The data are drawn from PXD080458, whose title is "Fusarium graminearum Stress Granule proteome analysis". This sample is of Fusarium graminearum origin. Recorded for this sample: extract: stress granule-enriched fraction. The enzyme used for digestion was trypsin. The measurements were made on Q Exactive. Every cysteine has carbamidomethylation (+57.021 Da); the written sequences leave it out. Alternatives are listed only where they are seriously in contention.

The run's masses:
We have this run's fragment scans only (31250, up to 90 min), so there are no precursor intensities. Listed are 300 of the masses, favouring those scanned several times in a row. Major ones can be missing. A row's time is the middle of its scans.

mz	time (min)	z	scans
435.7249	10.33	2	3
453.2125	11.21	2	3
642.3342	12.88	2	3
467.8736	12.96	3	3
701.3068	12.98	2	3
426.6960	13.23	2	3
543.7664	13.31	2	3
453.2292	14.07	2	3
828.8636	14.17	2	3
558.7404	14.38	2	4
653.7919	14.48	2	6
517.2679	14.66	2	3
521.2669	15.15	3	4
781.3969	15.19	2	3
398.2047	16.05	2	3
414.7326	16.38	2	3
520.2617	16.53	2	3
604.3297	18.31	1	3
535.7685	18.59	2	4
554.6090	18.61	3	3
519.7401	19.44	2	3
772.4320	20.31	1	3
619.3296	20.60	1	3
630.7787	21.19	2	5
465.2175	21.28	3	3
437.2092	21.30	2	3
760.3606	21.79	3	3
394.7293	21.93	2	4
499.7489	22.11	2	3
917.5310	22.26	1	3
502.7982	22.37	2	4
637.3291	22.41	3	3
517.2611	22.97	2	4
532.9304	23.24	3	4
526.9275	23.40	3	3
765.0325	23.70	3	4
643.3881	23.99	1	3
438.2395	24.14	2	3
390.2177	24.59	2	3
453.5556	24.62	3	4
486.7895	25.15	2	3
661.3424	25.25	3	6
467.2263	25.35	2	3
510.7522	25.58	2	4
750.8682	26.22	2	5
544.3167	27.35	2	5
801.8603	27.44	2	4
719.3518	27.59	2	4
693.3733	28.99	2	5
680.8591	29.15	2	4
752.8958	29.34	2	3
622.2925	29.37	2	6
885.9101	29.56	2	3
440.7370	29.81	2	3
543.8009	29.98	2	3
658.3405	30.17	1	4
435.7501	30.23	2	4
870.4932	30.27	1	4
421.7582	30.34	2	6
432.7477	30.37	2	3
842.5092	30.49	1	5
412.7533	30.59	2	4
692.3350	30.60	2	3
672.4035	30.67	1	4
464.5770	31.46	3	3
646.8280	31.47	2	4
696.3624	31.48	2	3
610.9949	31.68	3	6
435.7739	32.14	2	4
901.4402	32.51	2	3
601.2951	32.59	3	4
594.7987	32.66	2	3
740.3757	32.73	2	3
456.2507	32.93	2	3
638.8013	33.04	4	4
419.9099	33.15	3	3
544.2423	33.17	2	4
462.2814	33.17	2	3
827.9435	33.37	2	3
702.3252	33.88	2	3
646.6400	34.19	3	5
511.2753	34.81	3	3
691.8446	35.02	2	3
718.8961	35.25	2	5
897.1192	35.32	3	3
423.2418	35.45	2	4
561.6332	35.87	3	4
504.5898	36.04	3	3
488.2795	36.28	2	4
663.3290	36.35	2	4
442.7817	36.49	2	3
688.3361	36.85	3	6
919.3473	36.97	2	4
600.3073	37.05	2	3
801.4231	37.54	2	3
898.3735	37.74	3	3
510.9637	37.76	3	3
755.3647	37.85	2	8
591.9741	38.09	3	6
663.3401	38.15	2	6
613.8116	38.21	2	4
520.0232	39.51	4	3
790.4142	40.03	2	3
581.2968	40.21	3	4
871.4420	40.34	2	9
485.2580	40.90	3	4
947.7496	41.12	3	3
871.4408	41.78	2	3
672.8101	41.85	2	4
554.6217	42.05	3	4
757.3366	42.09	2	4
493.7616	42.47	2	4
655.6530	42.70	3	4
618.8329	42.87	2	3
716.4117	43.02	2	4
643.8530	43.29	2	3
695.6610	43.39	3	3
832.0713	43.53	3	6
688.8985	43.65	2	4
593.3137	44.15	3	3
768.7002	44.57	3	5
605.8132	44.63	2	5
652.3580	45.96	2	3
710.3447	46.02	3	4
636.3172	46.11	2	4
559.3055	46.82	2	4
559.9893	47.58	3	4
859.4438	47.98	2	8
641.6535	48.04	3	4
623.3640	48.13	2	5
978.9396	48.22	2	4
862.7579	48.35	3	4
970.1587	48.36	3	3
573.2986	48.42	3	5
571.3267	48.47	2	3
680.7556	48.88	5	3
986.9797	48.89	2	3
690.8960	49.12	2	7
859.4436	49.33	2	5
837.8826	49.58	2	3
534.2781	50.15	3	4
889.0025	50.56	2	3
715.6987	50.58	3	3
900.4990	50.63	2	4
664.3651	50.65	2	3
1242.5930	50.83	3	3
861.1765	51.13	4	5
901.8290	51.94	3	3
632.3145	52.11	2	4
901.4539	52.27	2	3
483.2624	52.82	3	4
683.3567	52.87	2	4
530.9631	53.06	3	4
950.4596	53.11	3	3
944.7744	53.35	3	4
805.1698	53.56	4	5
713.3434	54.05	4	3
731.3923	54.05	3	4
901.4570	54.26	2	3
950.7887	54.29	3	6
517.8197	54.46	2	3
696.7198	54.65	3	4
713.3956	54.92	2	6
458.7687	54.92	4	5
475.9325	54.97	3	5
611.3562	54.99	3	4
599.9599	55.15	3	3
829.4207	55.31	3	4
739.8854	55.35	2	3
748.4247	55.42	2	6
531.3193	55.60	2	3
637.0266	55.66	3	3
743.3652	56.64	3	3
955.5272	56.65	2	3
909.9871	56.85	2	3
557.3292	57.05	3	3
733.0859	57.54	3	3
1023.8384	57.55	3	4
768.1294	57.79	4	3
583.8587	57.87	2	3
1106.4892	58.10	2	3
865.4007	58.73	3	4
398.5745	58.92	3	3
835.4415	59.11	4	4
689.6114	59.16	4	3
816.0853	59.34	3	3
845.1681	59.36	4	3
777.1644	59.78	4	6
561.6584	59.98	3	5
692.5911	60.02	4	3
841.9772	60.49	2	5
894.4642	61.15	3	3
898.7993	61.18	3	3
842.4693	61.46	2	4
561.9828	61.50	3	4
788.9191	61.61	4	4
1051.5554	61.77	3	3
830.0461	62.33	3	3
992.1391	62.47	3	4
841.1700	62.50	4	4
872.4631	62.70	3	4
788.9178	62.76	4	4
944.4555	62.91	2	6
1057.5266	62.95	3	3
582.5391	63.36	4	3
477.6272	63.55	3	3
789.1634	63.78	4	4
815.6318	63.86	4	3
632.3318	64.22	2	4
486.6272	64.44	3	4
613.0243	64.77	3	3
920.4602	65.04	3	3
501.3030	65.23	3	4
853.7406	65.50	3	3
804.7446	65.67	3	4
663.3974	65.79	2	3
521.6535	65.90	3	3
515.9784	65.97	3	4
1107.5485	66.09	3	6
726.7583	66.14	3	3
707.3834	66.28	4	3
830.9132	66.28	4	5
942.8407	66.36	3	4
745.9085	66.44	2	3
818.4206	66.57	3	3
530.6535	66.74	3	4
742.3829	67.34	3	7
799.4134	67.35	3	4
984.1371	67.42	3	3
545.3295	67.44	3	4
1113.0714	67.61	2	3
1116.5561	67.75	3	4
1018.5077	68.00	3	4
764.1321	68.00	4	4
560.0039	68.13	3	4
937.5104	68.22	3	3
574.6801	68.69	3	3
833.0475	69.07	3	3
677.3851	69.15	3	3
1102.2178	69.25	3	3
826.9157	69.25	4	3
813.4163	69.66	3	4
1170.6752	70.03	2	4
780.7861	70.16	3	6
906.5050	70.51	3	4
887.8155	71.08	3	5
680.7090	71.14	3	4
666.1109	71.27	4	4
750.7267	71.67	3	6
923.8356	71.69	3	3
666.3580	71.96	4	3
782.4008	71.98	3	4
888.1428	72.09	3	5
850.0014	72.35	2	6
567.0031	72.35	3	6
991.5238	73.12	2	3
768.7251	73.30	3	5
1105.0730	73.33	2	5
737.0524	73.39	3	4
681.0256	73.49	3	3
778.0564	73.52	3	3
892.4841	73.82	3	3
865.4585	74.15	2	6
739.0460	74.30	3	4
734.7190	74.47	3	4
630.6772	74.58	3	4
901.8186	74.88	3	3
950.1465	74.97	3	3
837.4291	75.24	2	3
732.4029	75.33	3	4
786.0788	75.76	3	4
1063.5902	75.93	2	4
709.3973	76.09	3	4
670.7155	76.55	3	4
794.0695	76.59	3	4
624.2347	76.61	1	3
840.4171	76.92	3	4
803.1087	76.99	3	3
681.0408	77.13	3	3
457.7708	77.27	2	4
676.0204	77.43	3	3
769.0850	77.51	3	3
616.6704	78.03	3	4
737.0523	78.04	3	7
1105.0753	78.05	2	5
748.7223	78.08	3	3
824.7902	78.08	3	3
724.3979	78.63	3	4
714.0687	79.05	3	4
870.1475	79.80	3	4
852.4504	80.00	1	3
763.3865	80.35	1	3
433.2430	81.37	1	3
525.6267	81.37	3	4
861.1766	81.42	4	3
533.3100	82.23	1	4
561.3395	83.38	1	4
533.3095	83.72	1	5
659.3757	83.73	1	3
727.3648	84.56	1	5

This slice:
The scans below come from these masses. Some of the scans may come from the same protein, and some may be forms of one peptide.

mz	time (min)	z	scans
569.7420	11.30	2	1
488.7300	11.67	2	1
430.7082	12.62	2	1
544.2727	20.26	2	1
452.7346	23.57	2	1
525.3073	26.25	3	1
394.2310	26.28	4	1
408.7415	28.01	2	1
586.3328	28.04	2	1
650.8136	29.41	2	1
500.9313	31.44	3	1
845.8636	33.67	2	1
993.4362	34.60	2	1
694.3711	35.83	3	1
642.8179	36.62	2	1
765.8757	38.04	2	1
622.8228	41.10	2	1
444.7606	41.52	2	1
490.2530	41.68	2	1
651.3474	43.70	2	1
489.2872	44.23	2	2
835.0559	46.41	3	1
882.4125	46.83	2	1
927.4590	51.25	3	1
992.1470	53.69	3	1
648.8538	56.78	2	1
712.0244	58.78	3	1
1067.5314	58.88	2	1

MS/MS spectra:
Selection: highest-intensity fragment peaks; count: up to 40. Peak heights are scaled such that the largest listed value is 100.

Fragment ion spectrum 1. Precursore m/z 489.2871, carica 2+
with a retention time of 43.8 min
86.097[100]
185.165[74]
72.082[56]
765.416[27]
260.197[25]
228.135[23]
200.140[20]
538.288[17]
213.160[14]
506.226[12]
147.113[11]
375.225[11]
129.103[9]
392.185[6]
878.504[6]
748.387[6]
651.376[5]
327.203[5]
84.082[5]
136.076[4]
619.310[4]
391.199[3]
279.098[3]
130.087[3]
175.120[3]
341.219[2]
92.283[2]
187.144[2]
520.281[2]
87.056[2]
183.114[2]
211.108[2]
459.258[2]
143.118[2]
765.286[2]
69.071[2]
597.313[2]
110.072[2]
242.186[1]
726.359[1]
Peak annotations:
y1	147.11
y2	260.20
y3	375.23
y4	538.29
y5	651.38
y6	765.42
y7	878.50
b2	213.16
b3	327.20
y1-H2O	129.10
y1-NH3	130.09
y2-H2O	242.19
y4-H2O	520.28
y6-NH3	748.39
a2	185.17
int. IN-CO	200.14
int. IN	228.14
int. YD	279.10
int. INI	341.22
int. NIY	391.20
int. IYD	392.19
int. NIYD	506.23
V immonium	72.08
K-NH3 immonium	84.08
L/I immonium	86.10
N immonium	87.06
Y immonium	136.08
Top hit: VINIYDLK
How sure: 99%
Also possible: none found
Source protein: Mitotic checkpoint protein BUB3 (FUG_LOCUS356206, A0A2H3FGJ2, Gibberella zeae)

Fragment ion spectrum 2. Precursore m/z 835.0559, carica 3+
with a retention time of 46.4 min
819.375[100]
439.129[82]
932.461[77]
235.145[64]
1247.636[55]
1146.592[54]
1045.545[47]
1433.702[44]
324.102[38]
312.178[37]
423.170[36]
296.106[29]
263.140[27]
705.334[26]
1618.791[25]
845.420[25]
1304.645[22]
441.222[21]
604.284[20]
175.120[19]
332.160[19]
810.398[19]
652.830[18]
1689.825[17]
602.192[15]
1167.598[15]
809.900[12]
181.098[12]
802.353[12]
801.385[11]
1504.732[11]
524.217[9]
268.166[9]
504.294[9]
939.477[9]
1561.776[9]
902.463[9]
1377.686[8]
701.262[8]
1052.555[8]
Peak annotations:
y1	175.12
y2	312.18
y3	441.22
y4	604.28
y5	705.33
y6	819.38
y7	932.46
y8	1045.55
y9	1146.59
y10	1247.64
y12	1433.70
y13	1504.73
y14	1561.78
y15	1618.79
y15²⁺	809.90
y16	1689.83
y16²⁺	845.42
b2	263.14
b3	423.17
b5	701.26
y6-NH3	802.35
y15-NH3²⁺	801.39
a2	235.15
int. YC-CO	296.11
int. YC	324.10
int. CYD	439.13
int. YCYD	602.19
y15²⁺ M+1	810.40
Top hit: VYCYDIAGGAGETTLINTYEHR
How sure: 99%
Also possible: none found
Source protein: Mitotic checkpoint protein BUB3 (FUG_LOCUS356206, A0A2H3FGJ2, Gibberella zeae)

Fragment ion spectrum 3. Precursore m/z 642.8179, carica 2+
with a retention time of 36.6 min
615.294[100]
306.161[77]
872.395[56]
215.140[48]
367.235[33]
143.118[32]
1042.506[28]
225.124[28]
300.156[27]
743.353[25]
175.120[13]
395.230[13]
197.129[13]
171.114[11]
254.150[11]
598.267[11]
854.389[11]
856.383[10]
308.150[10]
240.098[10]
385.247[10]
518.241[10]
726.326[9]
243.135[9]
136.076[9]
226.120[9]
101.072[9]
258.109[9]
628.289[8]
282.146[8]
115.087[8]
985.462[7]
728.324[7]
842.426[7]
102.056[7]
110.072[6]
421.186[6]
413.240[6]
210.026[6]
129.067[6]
Peak annotations:
y1	175.12
y2	306.16
y3	421.19
y4	518.24
y5	615.29
y5²⁺	308.15
y6	743.35
y7	872.40
y9	1042.51
b2	243.14
b3	300.16
b4	413.24
y5-NH3	598.27
y6-NH3	726.33
y7-H2O	854.39
b2-H2O	225.12
b3-H2O	282.15
b4-H2O	395.23
a1	102.06
a2	215.14
a4	385.25
int. LG-CO	143.12
int. LG	171.11
int. QP	226.12
int. EQ-H2O	240.10
int. EQ	258.11
Q immonium	101.07
Top hit: ELGIEQPPDMR
How sure: 99%
Also possible: none found
Source protein: 4-hydroxy-3-methoxy-5-polyprenylbenzoate decarboxylase (COQ4, A0A2H3GTG2, Gibberella zeae)

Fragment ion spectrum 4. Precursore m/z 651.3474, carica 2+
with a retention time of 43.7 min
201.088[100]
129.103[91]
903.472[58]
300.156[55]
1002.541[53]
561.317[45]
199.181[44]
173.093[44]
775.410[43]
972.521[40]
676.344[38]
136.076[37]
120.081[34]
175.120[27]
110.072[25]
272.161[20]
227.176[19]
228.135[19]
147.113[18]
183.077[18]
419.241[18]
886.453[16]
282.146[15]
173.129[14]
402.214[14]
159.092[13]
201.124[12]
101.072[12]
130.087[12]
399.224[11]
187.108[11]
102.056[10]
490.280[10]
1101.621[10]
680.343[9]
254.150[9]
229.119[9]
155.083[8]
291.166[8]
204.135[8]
Peak annotations:
y1	147.11
y8	903.47
y9	1002.54
b3	300.16
b4	399.22
y1-H2O	129.10
y1-NH3	130.09
y2-NH3	201.12
y8-NH3	886.45
b3-H2O	282.15
a3	272.16
E immonium	102.06
H immonium	110.07
Y immonium	136.08
Top hit: GLEVATRGHYAK
How sure: 40%
Also possible: none found
Source protein: Zn(2)-C6 fungal-type domain-containing protein (FUG_LOCUS18643, A0A679PXL6, Gibberella zeae), if the peptide is right

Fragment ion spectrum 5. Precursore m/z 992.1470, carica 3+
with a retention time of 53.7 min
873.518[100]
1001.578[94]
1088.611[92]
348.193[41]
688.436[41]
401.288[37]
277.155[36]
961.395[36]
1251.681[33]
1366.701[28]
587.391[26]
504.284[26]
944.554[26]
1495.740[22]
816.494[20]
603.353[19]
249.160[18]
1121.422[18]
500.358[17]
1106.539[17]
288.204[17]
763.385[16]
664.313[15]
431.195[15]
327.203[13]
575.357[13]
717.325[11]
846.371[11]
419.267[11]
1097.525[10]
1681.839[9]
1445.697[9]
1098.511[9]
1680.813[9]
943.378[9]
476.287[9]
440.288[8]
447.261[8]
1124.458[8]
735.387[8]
Peak annotations:
y2	288.20
y3	401.29
y4	500.36
y5	587.39
y6	688.44
y7	816.49
y8	873.52
y9	944.55
y10	1001.58
y11	1088.61
y12	1251.68
y13	1366.70
y14	1495.74
y16	1680.81
y21²⁺	1106.54
b2	277.16
b3	348.19
b4	447.26
b5	504.28
b6	603.35
b7	763.39
y21-H2O²⁺	1097.53
a2	249.16
a4	419.27
a5	476.29
a6	575.36
a7	735.39
int. AVGV	327.20
int. PGFE	431.20
Top hit: YLAVGVCPGFETGQEDYSGAGQTSVLIR
How sure: 99%
Also possible: none found
Source protein: Mitotic checkpoint protein BUB3 (FUG_LOCUS356206, A0A2H3FGJ2, Gibberella zeae)

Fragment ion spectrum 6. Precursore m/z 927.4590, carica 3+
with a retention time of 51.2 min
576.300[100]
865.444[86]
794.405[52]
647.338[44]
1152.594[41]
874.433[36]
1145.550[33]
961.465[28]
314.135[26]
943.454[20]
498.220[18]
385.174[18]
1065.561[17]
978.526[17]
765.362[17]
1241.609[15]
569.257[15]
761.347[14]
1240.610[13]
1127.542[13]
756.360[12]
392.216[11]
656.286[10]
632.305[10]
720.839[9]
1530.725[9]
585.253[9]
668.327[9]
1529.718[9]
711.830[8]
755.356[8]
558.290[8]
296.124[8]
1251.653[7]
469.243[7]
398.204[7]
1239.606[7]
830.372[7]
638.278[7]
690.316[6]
Peak annotations:
y4	392.22
y6	576.30
y7	647.34
y8	794.41
y9	865.44
y10	978.53
y11	1065.56
y12	1152.59
y13	1251.65
b5	469.24
b6	632.31
b7	761.35
b8	874.43
b9	961.47
b11	1145.55
b15	1529.72
y6-H2O	558.29
b9-H2O	943.45
b11-H2O	1127.54
int. PTD-H2O	296.12
int. PTD	314.14
int. PTDA	385.17
int. PATQ	398.20
int. PSPTD	498.22
int. PSPTDA	569.26
b15 M+1	1530.73
Top hit: APATQYELSPSPTDAVSSIAFAPSSGTK
How sure: 99%
Also possible: none found
Source protein: Mitotic checkpoint protein BUB3 (FUG_LOCUS356206, A0A2H3FGJ2, Gibberella zeae)

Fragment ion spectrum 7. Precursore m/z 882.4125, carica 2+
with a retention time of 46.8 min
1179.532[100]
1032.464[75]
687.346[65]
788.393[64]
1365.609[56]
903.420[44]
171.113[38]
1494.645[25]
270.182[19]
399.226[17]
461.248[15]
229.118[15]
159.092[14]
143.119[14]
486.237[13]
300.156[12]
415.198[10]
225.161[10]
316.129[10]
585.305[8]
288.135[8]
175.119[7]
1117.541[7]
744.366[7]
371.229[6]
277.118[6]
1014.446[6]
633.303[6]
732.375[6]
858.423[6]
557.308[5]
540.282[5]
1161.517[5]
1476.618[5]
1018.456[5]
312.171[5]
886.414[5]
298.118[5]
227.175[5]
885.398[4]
Peak annotations:
y1	175.12
y4	461.25
y6	687.35
y7	788.39
y8	903.42
y9	1032.46
y10	1179.53
y11	1365.61
y12	1494.65
b2	171.11
b3	270.18
b4	399.23
b5	585.31
b6	732.38
y9-H2O	1014.45
y10-H2O	1161.52
a2	143.12
a4	371.23
a5	557.31
int. VE	229.12
int. FE	277.12
int. EW-CO	288.14
int. EW-H2O	298.12
int. AVE	300.16
int. EW	316.13
int. VEW	415.20
int. AVEW	486.24
W immonium	159.09
Top hit: VAVEWFEDTPESQAR
How sure: 99%
Also possible: none found
Source protein: Mitotic checkpoint protein BUB3 (FUG_LOCUS356206, A0A2H3FGJ2, Gibberella zeae)

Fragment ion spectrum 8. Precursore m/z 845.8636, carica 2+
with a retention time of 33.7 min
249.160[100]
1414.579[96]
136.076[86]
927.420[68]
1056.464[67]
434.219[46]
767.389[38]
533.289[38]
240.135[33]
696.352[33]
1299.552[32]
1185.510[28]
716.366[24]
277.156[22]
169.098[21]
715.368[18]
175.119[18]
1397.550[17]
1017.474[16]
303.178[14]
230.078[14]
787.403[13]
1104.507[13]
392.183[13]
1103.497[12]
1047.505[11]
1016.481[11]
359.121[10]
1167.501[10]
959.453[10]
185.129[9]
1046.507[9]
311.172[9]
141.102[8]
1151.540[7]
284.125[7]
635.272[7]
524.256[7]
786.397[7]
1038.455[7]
Peak annotations:
y1	175.12
y2	303.18
y3	434.22
y4	533.29
y5	696.35
y6	767.39
y7	927.42
y8	1056.46
y9	1185.51
y10	1299.55
y11	1414.58
b2	277.16
b3	392.18
b5	635.27
y8-H2O	1038.46
y9-H2O	1167.50
y11-NH3	1397.55
a2	249.16
int. DN	230.08
int. DNE	359.12
Y immonium	136.08
Top hit: YIDNEECAYVMQR
How sure: 99%
Also possible: none found
Source protein: 4-hydroxy-3-methoxy-5-polyprenylbenzoate decarboxylase (COQ4, A0A2H3GTG2, Gibberella zeae)

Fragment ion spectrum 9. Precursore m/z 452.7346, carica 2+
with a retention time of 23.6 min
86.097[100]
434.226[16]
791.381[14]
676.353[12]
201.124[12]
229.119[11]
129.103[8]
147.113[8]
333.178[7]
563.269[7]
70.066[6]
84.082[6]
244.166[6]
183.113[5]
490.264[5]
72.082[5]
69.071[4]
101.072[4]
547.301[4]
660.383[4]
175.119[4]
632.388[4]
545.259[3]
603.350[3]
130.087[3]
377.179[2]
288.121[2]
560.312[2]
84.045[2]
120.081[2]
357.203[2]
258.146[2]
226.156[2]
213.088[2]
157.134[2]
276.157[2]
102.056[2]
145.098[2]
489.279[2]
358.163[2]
Peak annotations:
y1	147.11
y2	276.16
y3	333.18
y4	434.23
y5	563.27
y6	676.35
y7	791.38
b2	229.12
y1-H2O	129.10
y1-NH3	130.09
y2-H2O	258.15
y5-H2O	545.26
a2	201.12
int. ETG	288.12
int. DLE	358.16
E-H2O immonium	84.05
K-NH3 immonium	84.08
L/I immonium	86.10
E immonium	102.06
Top hit: IDLETGEK
How sure: 99%
Also possible: none found
Source protein: Mitotic checkpoint protein BUB3 (FUG_LOCUS356206, A0A2H3FGJ2, Gibberella zeae)

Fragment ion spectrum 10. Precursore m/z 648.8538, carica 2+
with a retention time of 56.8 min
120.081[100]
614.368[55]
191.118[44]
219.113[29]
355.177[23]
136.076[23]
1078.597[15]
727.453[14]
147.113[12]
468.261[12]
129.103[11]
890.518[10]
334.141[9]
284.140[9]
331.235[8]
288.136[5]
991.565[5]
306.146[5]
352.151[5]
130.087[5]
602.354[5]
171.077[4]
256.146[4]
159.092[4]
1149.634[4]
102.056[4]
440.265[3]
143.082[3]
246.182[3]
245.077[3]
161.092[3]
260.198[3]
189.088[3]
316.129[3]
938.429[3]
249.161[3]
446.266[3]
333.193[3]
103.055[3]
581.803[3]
Peak annotations:
y1	147.11
y2	260.20
y3	331.24
y5	614.37
y6	727.45
y7	890.52
y8	991.57
y9	1078.60
y10	1149.63
b2	219.11
b3	306.15
y1-H2O	129.10
y1-NH3	130.09
b3-H2O	288.14
a2	191.12
int. ST-CO	161.09
int. ST-H2O	171.08
int. ST	189.09
int. PW-CO	256.15
int. PW	284.14
int. STY-H2O	334.14
int. STY	352.15
int. PWA	355.18
int. LPWA	468.26
F immonium	120.08
Y immonium	136.08
W immonium	159.09
Top hit: FASTYLPWALK
How sure: 99%
Also possible: none found
Source protein: 4-hydroxy-3-methoxy-5-polyprenylbenzoate decarboxylase (COQ4, A0A2H3GTG2, Gibberella zeae)

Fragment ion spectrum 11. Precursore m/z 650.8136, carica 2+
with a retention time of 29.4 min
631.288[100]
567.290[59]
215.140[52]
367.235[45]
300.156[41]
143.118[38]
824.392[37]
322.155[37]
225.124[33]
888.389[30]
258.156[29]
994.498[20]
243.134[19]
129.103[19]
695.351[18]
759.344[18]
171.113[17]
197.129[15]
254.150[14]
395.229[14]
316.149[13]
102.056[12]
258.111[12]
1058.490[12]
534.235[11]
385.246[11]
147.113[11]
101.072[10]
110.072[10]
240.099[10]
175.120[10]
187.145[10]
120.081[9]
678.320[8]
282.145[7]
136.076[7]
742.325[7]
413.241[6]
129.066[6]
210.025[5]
Compared with scan 3, this peptide measures about 15.99 Da heavier. Shared peaks include that scan's b2, b3, b4 and y1. Shifted by that mass, divided by the ion's charge: scan 3's y2 to 322.16, y4 to 534.24, y5 to 631.29, y5²⁺ to 316.15, y6 to 759.34.
Peak annotations:
y1	175.12
y2	322.16
y4	534.24
y5	631.29
y5²⁺	316.15
y6	759.34
y7	888.39
y9	1058.49
b2	243.13
b3	300.16
b4	413.24
y2-CH4SO	258.16
y5-CH4SO	567.29
y6-CH4SO	695.35
y6-NH3	742.33
y7-CH4SO	824.39
y9-CH4SO	994.50
b2-H2O	225.12
b3-H2O	282.15
b4-H2O	395.23
a1	102.06
a2	215.14
a4	385.25
int. LG-CO	143.12
int. LG	171.11
int. EQ-H2O	240.10
int. EQ	258.11
Q immonium	101.07
Top hit: ELGIEQPPDM[+15.9949]R
How sure: 99%
Also possible: none found
Source protein: 4-hydroxy-3-methoxy-5-polyprenylbenzoate decarboxylase (COQ4, A0A2H3GTG2, Gibberella zeae)

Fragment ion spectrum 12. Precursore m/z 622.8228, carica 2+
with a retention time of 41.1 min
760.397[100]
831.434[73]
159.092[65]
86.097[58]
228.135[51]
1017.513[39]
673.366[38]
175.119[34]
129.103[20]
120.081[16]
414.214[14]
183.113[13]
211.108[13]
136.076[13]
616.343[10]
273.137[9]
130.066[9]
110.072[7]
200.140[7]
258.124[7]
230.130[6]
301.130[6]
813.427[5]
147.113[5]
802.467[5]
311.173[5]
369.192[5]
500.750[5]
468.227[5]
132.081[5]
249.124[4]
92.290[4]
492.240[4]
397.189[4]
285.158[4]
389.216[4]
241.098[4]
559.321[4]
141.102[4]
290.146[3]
Peak annotations:
y1	175.12
y2	290.15
y3	389.22
y5	559.32
y6	616.34
y7	673.37
y8	760.40
y9	831.43
y10	1017.51
b2	228.14
b3	414.21
y9-H2O	813.43
y10-NH3²⁺	500.75
b2-NH3	211.11
b3-NH3	397.19
b4-NH3	468.23
a2	200.14
int. WA-CO	230.13
int. WA	258.12
int. NW-CO	273.14
int. GGGL	285.16
int. NW	301.13
L/I immonium	86.10
W immonium	159.09
Top hit: LNWASGGGLVDR
How sure: 99%
Also possible: none found
Source protein: RRM domain-containing protein (FUG_LOCUS18696, A0A4U9FDU9, Gibberella zeae)

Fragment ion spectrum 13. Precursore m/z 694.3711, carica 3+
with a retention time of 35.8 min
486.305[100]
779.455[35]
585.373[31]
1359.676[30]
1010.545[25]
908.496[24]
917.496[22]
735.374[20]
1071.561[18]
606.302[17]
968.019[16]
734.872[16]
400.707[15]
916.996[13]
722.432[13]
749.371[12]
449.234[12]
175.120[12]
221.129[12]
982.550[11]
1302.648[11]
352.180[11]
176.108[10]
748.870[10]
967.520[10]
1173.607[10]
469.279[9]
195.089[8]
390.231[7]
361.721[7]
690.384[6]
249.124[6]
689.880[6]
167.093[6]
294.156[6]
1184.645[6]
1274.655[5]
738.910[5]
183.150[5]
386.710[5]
Peak annotations:
y1	175.12
y4	486.31
y5	585.37
y6	722.43
y6²⁺	361.72
y7	779.46
y7²⁺	390.23
y8	908.50
y9	1071.56
y10	1184.65
y12²⁺	689.88
y16²⁺	917.00
y17²⁺	967.52
b2	249.12
b5	606.30
b6²⁺	352.18
b7²⁺	400.71
b8²⁺	449.23
b9	1010.55
b10	1173.61
b11	1302.65
b12	1359.68
b13²⁺	748.87
y4-NH3	469.28
a2	221.13
a9	982.55
a11	1274.66
int. GH-CO	167.09
int. GH	195.09
int. GHV	294.16
y12²⁺ M+1	690.38
b13²⁺ M+1	749.37
y16²⁺ M+1	917.50
y17²⁺ M+1	968.02
Top hit: FTSNRPPPLYEGHVPLTR
How sure: 99%
Also possible: none found
Source protein: 4-hydroxy-3-methoxy-5-polyprenylbenzoate decarboxylase (COQ4, A0A2H3GTG2, Gibberella zeae)

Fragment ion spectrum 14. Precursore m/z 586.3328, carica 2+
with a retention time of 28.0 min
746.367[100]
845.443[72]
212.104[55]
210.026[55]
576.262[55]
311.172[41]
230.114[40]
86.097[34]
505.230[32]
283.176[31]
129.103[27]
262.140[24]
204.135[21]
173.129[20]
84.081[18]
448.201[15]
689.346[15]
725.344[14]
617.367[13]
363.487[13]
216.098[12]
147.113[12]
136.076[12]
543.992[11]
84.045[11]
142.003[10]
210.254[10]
Peak annotations: none
Top hit: unidentified

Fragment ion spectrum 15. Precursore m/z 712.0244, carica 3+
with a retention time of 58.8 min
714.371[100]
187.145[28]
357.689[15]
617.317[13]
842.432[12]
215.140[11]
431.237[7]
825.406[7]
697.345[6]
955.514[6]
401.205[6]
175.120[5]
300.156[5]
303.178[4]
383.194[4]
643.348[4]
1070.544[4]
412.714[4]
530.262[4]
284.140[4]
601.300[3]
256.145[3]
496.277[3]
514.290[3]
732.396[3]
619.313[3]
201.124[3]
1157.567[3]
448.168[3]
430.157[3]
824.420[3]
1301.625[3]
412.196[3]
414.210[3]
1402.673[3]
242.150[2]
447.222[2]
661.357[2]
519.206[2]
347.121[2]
Peak annotations:
y1	175.12
y2	303.18
y3	431.24
y4	617.32
y5	714.37
y5²⁺	357.69
y6	842.43
y7	955.51
y8	1070.54
y9	1157.57
y11	1301.63
y12	1402.67
b2	215.14
b4	401.21
b5	514.29
b6	661.36
b7	732.40
y3-NH3	414.21
y5-NH3	697.35
y6-NH3	825.41
b4-H2O	383.19
b5-H2O	496.28
b6-H2O	643.35
a2	187.15
int. LQ	242.15
int. PW-CO	256.15
int. PW	284.14
int. IAD	300.16
int. GSSD	347.12
int. QPW	412.20
int. ADLF	447.22
Top hit: TIADLFATGSSDLQPWQQR
How sure: 99%
Also possible: none found
Source protein: Mitotic checkpoint protein BUB3 (FUG_LOCUS356206, A0A2H3FGJ2, Gibberella zeae)

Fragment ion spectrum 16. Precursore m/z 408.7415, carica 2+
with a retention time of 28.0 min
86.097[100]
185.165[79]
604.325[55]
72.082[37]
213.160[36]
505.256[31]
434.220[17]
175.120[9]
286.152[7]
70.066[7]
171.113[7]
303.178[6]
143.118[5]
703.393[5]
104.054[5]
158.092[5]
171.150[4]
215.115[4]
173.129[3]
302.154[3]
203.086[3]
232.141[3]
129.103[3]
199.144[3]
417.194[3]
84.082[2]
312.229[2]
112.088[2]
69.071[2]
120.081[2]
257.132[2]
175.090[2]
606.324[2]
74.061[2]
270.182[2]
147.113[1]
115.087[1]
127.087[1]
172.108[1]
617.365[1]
Peak annotations:
y1	175.12
y2	232.14
y3	303.18
y4	434.22
y5	505.26
y6	604.33
y7	703.39
b2	213.16
b3	312.23
y1-NH3	158.09
y2-NH3	215.12
y3-NH3	286.15
y4-NH3	417.19
a2	185.17
int. VA-CO	143.12
int. VA	171.11
int. VV-CO	171.15
int. AM-CO	175.09
int. VV	199.14
int. AM	203.09
int. VVA	270.18
int. VAM	302.15
V immonium	72.08
L/I immonium	86.10
M immonium	104.05
R-NH3 immonium	112.09
Top hit: IVVAMAGR
How sure: 99%
Also possible: none found
Source protein: Mitotic checkpoint protein BUB3 (FUG_LOCUS356206, A0A2H3FGJ2, Gibberella zeae)

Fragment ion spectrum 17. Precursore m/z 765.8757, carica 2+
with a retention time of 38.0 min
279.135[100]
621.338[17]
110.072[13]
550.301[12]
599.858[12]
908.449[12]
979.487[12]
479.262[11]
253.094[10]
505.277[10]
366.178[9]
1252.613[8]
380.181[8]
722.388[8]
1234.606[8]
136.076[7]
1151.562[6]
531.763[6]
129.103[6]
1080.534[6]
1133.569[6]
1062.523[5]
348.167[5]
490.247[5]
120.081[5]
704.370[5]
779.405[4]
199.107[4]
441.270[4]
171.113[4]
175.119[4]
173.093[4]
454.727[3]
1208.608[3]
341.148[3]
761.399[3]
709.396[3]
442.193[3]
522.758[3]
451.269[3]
Peak annotations:
y2	279.14
y3	380.18
b2	253.09
b3	366.18
b4	479.26
b5	550.30
b6	621.34
b7	722.39
b8	779.41
b9	908.45
b9²⁺	454.73
b10	979.49
b10²⁺	490.25
b11	1080.53
b12	1151.56
b13	1252.61
b3-H2O	348.17
b7-H2O	704.37
b8-H2O	761.40
b11-H2O	1062.52
b11-H2O²⁺	531.76
b12-H2O	1133.57
b13-H2O	1234.61
a4	451.27
int. TP-CO	171.11
int. AT	173.09
int. TP	199.11
H immonium	110.07
Y immonium	136.08
Top hit: HDLIAATGEATATPY
How sure: 99%
Also possible: none found
Source protein: 4-hydroxy-3-methoxy-5-polyprenylbenzoate decarboxylase (COQ4, A0A2H3GTG2, Gibberella zeae)

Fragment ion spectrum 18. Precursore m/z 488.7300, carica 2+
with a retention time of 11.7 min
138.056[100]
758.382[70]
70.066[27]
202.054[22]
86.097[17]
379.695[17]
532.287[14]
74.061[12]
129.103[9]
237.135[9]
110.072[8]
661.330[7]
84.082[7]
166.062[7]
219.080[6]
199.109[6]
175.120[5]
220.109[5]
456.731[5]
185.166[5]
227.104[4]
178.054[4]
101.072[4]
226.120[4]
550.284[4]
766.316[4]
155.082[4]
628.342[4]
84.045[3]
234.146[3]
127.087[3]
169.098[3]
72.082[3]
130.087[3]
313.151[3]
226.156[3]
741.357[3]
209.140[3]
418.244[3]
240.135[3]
Peak annotations:
y1	175.12
y4	418.24
y5	532.29
y6	661.33
y7	758.38
y7²⁺	379.70
b2	219.08
y7-NH3	741.36
b2-CH4SO	155.08
prec-CH4SO²⁺	456.73
P immonium	70.07
V immonium	72.08
E-H2O immonium	84.05
Top hit: AM[+15.9949]PENSVGR
How sure: 99%
Also possible: none found
Source protein: 4-hydroxy-3-methoxy-5-polyprenylbenzoate decarboxylase (COQ4, A0A2H3GTG2, Gibberella zeae)

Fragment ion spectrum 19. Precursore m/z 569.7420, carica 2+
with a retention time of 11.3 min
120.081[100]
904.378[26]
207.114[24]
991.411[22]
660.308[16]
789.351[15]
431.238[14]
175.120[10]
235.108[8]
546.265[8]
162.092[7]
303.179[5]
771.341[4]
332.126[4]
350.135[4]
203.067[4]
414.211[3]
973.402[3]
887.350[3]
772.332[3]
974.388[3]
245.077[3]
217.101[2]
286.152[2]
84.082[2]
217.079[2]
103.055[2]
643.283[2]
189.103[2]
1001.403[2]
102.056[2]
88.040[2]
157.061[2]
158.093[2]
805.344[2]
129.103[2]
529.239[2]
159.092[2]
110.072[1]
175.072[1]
Peak annotations:
y1	175.12
y2	303.18
y3	431.24
y4	546.27
y5	660.31
y6	789.35
y7	904.38
y8	991.41
b2	235.11
b3	350.14
y1-NH3	158.09
y2-NH3	286.15
y3-NH3	414.21
y4-NH3	529.24
y5-NH3	643.28
y6-H2O	771.34
y6-NH3	772.33
y7-NH3	887.35
y8-H2O	973.40
y8-NH3	974.39
b2-H2O	217.10
b3-H2O	332.13
a2	207.11
int. SD-CO	175.07
int. SD	203.07
int. DE	245.08
D immonium	88.04
E immonium	102.06
F immonium	120.08
Top hit: FSDENDQQR
How sure: 99%
Also possible: none found
Source protein: RRM domain-containing protein (FUG_LOCUS18696, A0A4U9FDU9, Gibberella zeae)

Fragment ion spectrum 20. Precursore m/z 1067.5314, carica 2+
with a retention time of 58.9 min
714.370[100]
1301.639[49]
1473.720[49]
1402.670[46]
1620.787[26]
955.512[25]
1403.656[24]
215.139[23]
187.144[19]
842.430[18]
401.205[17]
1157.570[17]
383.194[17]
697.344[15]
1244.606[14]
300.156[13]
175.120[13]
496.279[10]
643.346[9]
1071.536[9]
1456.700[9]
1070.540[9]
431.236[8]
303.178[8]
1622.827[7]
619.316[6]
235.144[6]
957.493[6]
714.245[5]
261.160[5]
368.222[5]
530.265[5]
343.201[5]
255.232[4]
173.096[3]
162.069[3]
The same neutral mass as scan 15, in a different charge state and at about the same time. The peaks in common include scan 15's y3, y5, y6, y7, y8, y9, y11 and y12.
Peak annotations:
y1	175.12
y2	303.18
y3	431.24
y5	714.37
y6	842.43
y7	955.51
y8	1070.54
y9	1157.57
y10	1244.61
y11	1301.64
y12	1402.67
y13	1473.72
y14	1620.79
b2	215.14
b4	401.21
y5-NH3	697.34
y13-NH3	1456.70
b4-H2O	383.19
b5-H2O	496.28
b6-H2O	643.35
b14-NH3	1403.66
a2	187.14
int. LF	261.16
int. IAD	300.16
y8 M+1	1071.54
Top hit: TIADLFATGSSDLQPWQQR
How sure: 99%
Also possible: none found
Source protein: Mitotic checkpoint protein BUB3 (FUG_LOCUS356206, A0A2H3FGJ2, Gibberella zeae)

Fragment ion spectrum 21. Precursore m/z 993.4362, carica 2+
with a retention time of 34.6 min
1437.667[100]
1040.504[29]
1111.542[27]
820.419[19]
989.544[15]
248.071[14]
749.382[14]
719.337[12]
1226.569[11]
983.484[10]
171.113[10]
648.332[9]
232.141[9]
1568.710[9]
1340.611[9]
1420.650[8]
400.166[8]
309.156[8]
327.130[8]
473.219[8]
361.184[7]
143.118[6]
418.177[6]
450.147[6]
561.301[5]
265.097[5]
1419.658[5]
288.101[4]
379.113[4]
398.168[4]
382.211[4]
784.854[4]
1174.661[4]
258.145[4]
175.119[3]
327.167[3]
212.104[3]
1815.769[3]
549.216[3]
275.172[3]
Peak annotations:
y1	175.12
y2	232.14
y3	361.18
y5	561.30
y6	648.33
y7	749.38
y8	820.42
y9	983.48
y10	1040.50
y11	1111.54
y12	1226.57
y13	1340.61
y14	1437.67
y14²⁺	719.34
y15	1568.71
y15²⁺	784.85
y17	1815.77
b2	171.11
b3	258.15
b4	418.18
b5	549.22
y14-H2O	1419.66
y14-NH3	1420.65
b4-H2O	400.17
a2	143.12
int. PN	212.10
int. SC	248.07
int. PND	327.13
int. SCM	379.11
int. PNDA	398.17
Top hit: AVSCMPNDAGYATSSIEGR
How sure: 99%
Also possible: none found
Source protein: Mitotic checkpoint protein BUB3 (FUG_LOCUS356206, A0A2H3FGJ2, Gibberella zeae)

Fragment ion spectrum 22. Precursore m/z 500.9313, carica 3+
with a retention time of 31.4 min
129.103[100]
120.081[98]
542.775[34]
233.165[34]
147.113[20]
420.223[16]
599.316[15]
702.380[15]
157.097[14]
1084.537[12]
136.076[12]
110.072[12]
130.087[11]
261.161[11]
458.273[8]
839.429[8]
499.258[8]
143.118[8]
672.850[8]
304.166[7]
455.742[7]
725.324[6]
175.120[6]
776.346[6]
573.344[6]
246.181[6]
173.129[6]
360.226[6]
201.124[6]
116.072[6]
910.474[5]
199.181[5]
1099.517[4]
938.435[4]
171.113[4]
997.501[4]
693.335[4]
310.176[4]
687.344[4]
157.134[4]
Peak annotations:
y1	147.11
y2	246.18
y3	360.23
y6	702.38
y7²⁺	420.22
y8	910.47
y8²⁺	455.74
y9	997.50
y9²⁺	499.26
y10	1084.54
y10²⁺	542.78
y11²⁺	599.32
y12²⁺	672.85
b2	157.10
b3	304.17
y1-NH3	130.09
a2	129.10
int. LS-CO	173.13
int. LS	201.12
int. FL-CO	233.17
int. FL	261.16
H immonium	110.07
F immonium	120.08
Top hit: GVFLSSAHENVNVK
How sure: 99%
Also possible: none found
Source protein: RRM domain-containing protein (FUG_LOCUS18696, A0A4U9FDU9, Gibberella zeae)

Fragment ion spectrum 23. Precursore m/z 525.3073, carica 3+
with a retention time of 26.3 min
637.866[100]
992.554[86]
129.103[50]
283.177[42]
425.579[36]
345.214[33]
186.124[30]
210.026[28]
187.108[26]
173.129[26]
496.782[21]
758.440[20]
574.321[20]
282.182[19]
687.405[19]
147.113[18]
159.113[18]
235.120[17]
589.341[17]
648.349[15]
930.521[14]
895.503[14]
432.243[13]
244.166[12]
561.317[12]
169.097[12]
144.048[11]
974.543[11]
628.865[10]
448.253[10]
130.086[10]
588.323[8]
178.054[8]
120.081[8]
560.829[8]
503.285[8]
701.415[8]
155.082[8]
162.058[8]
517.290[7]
Peak annotations:
y1	147.11
y3	345.21
y4	432.24
y5	503.29
y6	574.32
y7	687.41
y8	758.44
y9	895.50
y9²⁺	448.25
y10	992.55
y10²⁺	496.78
y11²⁺	560.83
y12²⁺	589.34
y13²⁺	637.87
y13³⁺	425.58
b2	187.11
y1-H2O	129.10
y1-NH3	130.09
y10-H2O	974.54
y13-H2O²⁺	628.87
b2-H2O	169.10
b3-H2O	282.18
a2	159.11
int. PG	155.08
int. GK	186.12
int. PH	235.12
int. PGK	283.18
int. PGKPH	517.29
int. PHALAA	561.32
int. PGKPHA	588.32
Top hit: VSLPGKPHALAASPTK
How sure: 99%
Also possible: none found
Source protein: Mitotic checkpoint protein BUB3 (FUG_LOCUS356206, A0A2H3FGJ2, Gibberella zeae)

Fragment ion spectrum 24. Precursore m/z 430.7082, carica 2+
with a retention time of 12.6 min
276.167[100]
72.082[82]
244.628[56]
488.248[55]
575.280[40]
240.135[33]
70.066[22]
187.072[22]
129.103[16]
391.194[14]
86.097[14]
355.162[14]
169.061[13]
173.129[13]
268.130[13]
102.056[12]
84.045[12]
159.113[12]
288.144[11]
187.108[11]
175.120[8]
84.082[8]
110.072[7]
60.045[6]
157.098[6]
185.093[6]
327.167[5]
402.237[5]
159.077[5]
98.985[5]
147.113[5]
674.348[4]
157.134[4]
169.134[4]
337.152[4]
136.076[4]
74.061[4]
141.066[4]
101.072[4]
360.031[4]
Peak annotations:
y1	175.12
y2	276.17
y3	391.19
y4	488.25
y4²⁺	244.63
y5	575.28
y5²⁺	288.14
y6	674.35
b2	187.07
b2-H2O	169.06
b3-H2O	268.13
b4-H2O	355.16
a1	102.06
a2	159.08
int. GV-CO	129.10
int. GV	157.10
int. VS-CO	159.11
int. SP	185.09
int. VS	187.11
S immonium	60.05
P immonium	70.07
V immonium	72.08
T immonium	74.06
E-H2O immonium	84.05
Top hit: EGVSPDTR
How sure: 99%
Also possible: none found
Source protein: 4-hydroxy-3-methoxy-5-polyprenylbenzoate decarboxylase (COQ4, A0A2H3GTG2, Gibberella zeae)

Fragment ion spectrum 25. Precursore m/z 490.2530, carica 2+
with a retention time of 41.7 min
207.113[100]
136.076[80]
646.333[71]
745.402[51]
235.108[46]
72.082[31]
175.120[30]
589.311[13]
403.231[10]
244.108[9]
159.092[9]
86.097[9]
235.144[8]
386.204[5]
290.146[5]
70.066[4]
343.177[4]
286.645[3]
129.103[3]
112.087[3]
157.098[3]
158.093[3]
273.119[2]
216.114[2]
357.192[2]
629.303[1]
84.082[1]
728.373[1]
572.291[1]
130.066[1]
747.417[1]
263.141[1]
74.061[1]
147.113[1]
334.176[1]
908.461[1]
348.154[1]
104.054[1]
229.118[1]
Peak annotations:
y1	175.12
y2	290.15
y3	403.23
y4	589.31
y5	646.33
y6	745.40
y7	908.46
b2	235.11
b3	334.18
y1-NH3	158.09
y2-NH3	273.12
y3-NH3	386.20
y4-NH3²⁺	286.65
y5-NH3	629.30
y6-NH3	728.37
a2	207.11
int. VG-CO	129.10
int. VG	157.10
int. GW-CO	216.11
int. LD	229.12
int. YV-CO	235.14
int. GW	244.11
int. YV	263.14
int. VGW	343.18
int. GWL	357.19
V immonium	72.08
L/I immonium	86.10
R-NH3 immonium	112.09
Y immonium	136.08
W immonium	159.09
Top hit: AYVGWLDR
How sure: 99%
Also possible: none found
Source protein: 4-hydroxy-3-methoxy-5-polyprenylbenzoate decarboxylase (COQ4, A0A2H3GTG2, Gibberella zeae)

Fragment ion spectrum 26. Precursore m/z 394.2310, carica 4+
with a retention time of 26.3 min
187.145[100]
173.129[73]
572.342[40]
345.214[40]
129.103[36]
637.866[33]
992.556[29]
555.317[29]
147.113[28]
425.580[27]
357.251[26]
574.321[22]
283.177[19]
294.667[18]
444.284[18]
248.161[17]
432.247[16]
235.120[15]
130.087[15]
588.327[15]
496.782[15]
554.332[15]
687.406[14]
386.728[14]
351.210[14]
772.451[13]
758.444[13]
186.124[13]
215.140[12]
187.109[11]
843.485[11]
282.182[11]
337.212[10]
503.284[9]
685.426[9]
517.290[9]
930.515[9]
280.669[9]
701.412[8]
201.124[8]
Same neutral mass as scan 23, in a different charge state and at about the same time. The peaks in common include that scan's y5, y6, y7, y8, y10, y10²⁺, y13²⁺ and y13³⁺.
Peak annotations:
y1	147.11
y2	248.16
y3	345.21
y4	432.25
y5	503.28
y6	574.32
y7	687.41
y8	758.44
y10	992.56
y10²⁺	496.78
y13²⁺	637.87
y13³⁺	425.58
b2	187.11
y1-H2O	129.10
y1-NH3	130.09
b3-H2O	282.18
int. PGK	283.18
int. PGKPH	517.29
int. PGKPHA	588.33
Top hit: VSLPGKPHALAASPTK
How sure: 99%
Also possible: none found
Source protein: Mitotic checkpoint protein BUB3 (FUG_LOCUS356206, A0A2H3FGJ2, Gibberella zeae)
Probable second peptide in the scan: TLQSPLK [z=2] - b2 215.14, y3 357.25, y4 444.28, y5 572.34, y6 685.43

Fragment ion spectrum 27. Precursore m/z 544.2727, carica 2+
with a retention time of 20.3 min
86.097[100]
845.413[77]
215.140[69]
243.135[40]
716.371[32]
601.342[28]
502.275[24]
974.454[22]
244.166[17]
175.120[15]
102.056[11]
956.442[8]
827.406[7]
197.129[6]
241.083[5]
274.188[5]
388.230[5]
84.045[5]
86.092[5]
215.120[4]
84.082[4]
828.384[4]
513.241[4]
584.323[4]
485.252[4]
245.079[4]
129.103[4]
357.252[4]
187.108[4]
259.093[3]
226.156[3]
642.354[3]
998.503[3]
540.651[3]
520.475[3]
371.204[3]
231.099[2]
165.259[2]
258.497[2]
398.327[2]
Peak annotations:
y1	175.12
y2	274.19
y3	388.23
y4	502.28
y5	601.34
y6	716.37
y7	845.41
y8	974.45
b2	243.14
y3-NH3	371.20
y4-NH3	485.25
y7-H2O	827.41
y7-NH3	828.38
y8-H2O	956.44
a2	215.14
int. EE-CO	231.10
int. EE-H2O	241.08
int. ED	245.08
int. EE	259.09
E-H2O immonium	84.05
L/I immonium	86.10
E immonium	102.06
Top hit: LEEDVNNVR
How sure: 99%
Also possible: none found
Source protein: 4-hydroxy-3-methoxy-5-polyprenylbenzoate decarboxylase (COQ4, A0A2H3GTG2, Gibberella zeae)

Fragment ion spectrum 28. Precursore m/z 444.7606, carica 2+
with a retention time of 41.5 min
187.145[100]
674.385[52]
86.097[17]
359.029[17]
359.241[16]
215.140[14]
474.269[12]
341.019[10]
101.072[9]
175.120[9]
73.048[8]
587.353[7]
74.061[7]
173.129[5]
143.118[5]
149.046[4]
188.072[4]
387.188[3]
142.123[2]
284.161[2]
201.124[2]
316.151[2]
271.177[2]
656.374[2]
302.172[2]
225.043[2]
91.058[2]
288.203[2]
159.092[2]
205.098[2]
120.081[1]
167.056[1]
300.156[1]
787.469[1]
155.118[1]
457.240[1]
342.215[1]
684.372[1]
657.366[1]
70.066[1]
Peak annotations:
y1	175.12
y2	288.20
y3	359.24
y4	474.27
y5	587.35
y6	674.39
y7	787.47
b2	215.14
b3	302.17
y2-NH3	271.18
y3-NH3	342.22
y4-NH3	457.24
y6-H2O	656.37
b3-H2O	284.16
a1	74.06
a2	187.15
int. LS-CO	173.13
int. LS	201.12
int. LDA	300.16
int. SLD	316.15
int. SLDA	387.19
L/I immonium	86.10
Top hit: TLSLDALR
How sure: 99%
Also possible: none found
Source protein: 4-hydroxy-3-methoxy-5-polyprenylbenzoate decarboxylase (COQ4, A0A2H3GTG2, Gibberella zeae)

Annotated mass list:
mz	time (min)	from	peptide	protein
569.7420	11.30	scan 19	FSDENDQQR	RRM domain-containing protein (A0A4U9FDU9)
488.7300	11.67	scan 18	AM[+15.9949]PENSVGR	COQ4
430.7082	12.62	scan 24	EGVSPDTR	COQ4
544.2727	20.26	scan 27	LEEDVNNVR	COQ4
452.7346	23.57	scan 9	IDLETGEK	Mitotic checkpoint protein BUB3 (A0A2H3FGJ2)
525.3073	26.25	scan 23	VSLPGKPHALAASPTK	Mitotic checkpoint protein BUB3 (A0A2H3FGJ2)
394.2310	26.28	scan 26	VSLPGKPHALAASPTK	Mitotic checkpoint protein BUB3 (A0A2H3FGJ2)
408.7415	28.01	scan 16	IVVAMAGR	Mitotic checkpoint protein BUB3 (A0A2H3FGJ2)
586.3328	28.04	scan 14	unlabelled	-
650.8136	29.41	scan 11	ELGIEQPPDM[+15.9949]R	COQ4
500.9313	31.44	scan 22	GVFLSSAHENVNVK	RRM domain-containing protein (A0A4U9FDU9)
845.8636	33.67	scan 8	YIDNEECAYVMQR	COQ4
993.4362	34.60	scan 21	AVSCMPNDAGYATSSIEGR	Mitotic checkpoint protein BUB3 (A0A2H3FGJ2)
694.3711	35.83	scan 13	FTSNRPPPLYEGHVPLTR	COQ4
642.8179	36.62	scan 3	ELGIEQPPDMR	COQ4
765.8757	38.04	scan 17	HDLIAATGEATATPY	COQ4
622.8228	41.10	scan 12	LNWASGGGLVDR	RRM domain-containing protein (A0A4U9FDU9)
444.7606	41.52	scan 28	TLSLDALR	COQ4
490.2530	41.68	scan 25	AYVGWLDR	COQ4
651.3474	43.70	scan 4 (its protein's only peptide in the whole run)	GLEVATRGHYAK (only a guess)	Zn(2)-C6 fungal-type domain-containing protein (A0A679PXL6), if the peptide is right (rests on one peptide)
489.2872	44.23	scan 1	VINIYDLK	Mitotic checkpoint protein BUB3 (A0A2H3FGJ2)
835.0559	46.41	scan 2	VYCYDIAGGAGETTLINTYEHR	Mitotic checkpoint protein BUB3 (A0A2H3FGJ2)
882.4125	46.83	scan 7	VAVEWFEDTPESQAR	Mitotic checkpoint protein BUB3 (A0A2H3FGJ2)
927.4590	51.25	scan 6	APATQYELSPSPTDAVSSIAFAPSSGTK	Mitotic checkpoint protein BUB3 (A0A2H3FGJ2)
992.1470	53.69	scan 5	YLAVGVCPGFETGQEDYSGAGQTSVLIR	Mitotic checkpoint protein BUB3 (A0A2H3FGJ2)
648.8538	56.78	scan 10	FASTYLPWALK	COQ4
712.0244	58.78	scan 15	TIADLFATGSSDLQPWQQR	Mitotic checkpoint protein BUB3 (A0A2H3FGJ2)
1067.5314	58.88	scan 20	TIADLFATGSSDLQPWQQR	Mitotic checkpoint protein BUB3 (A0A2H3FGJ2)

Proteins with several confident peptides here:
- Scans 1, 2, 5, 6, 7, 9, 15, 16, 20, 21, 23 and 26: 10 peptides of Mitotic checkpoint protein BUB3 (FUG_LOCUS356206, A0A2H3FGJ2, Gibberella zeae). These scans cover residues 2-29, 39-60, 87-94, 140-190, 200-233 and 308-335 of its 348 residues.
- Scans 3, 8, 10, 11, 13, 17, 18, 24, 25, 27 and 28: 10 peptides of 4-hydroxy-3-methoxy-5-polyprenylbenzoate decarboxylase (COQ4, A0A2H3GTG2, Gibberella zeae). These scans cover residues 31-48, 69-83, 112-144, 149-161, 216-226, 243-251 and 253-263 of its 284 residues.
- Scans 12, 19 and 22: 3 peptides of RRM domain-containing protein (FUG_LOCUS18696, A0A4U9FDU9, Gibberella zeae). These scans cover residues 67-80, 123-134 and 191-199 of its 418 residues.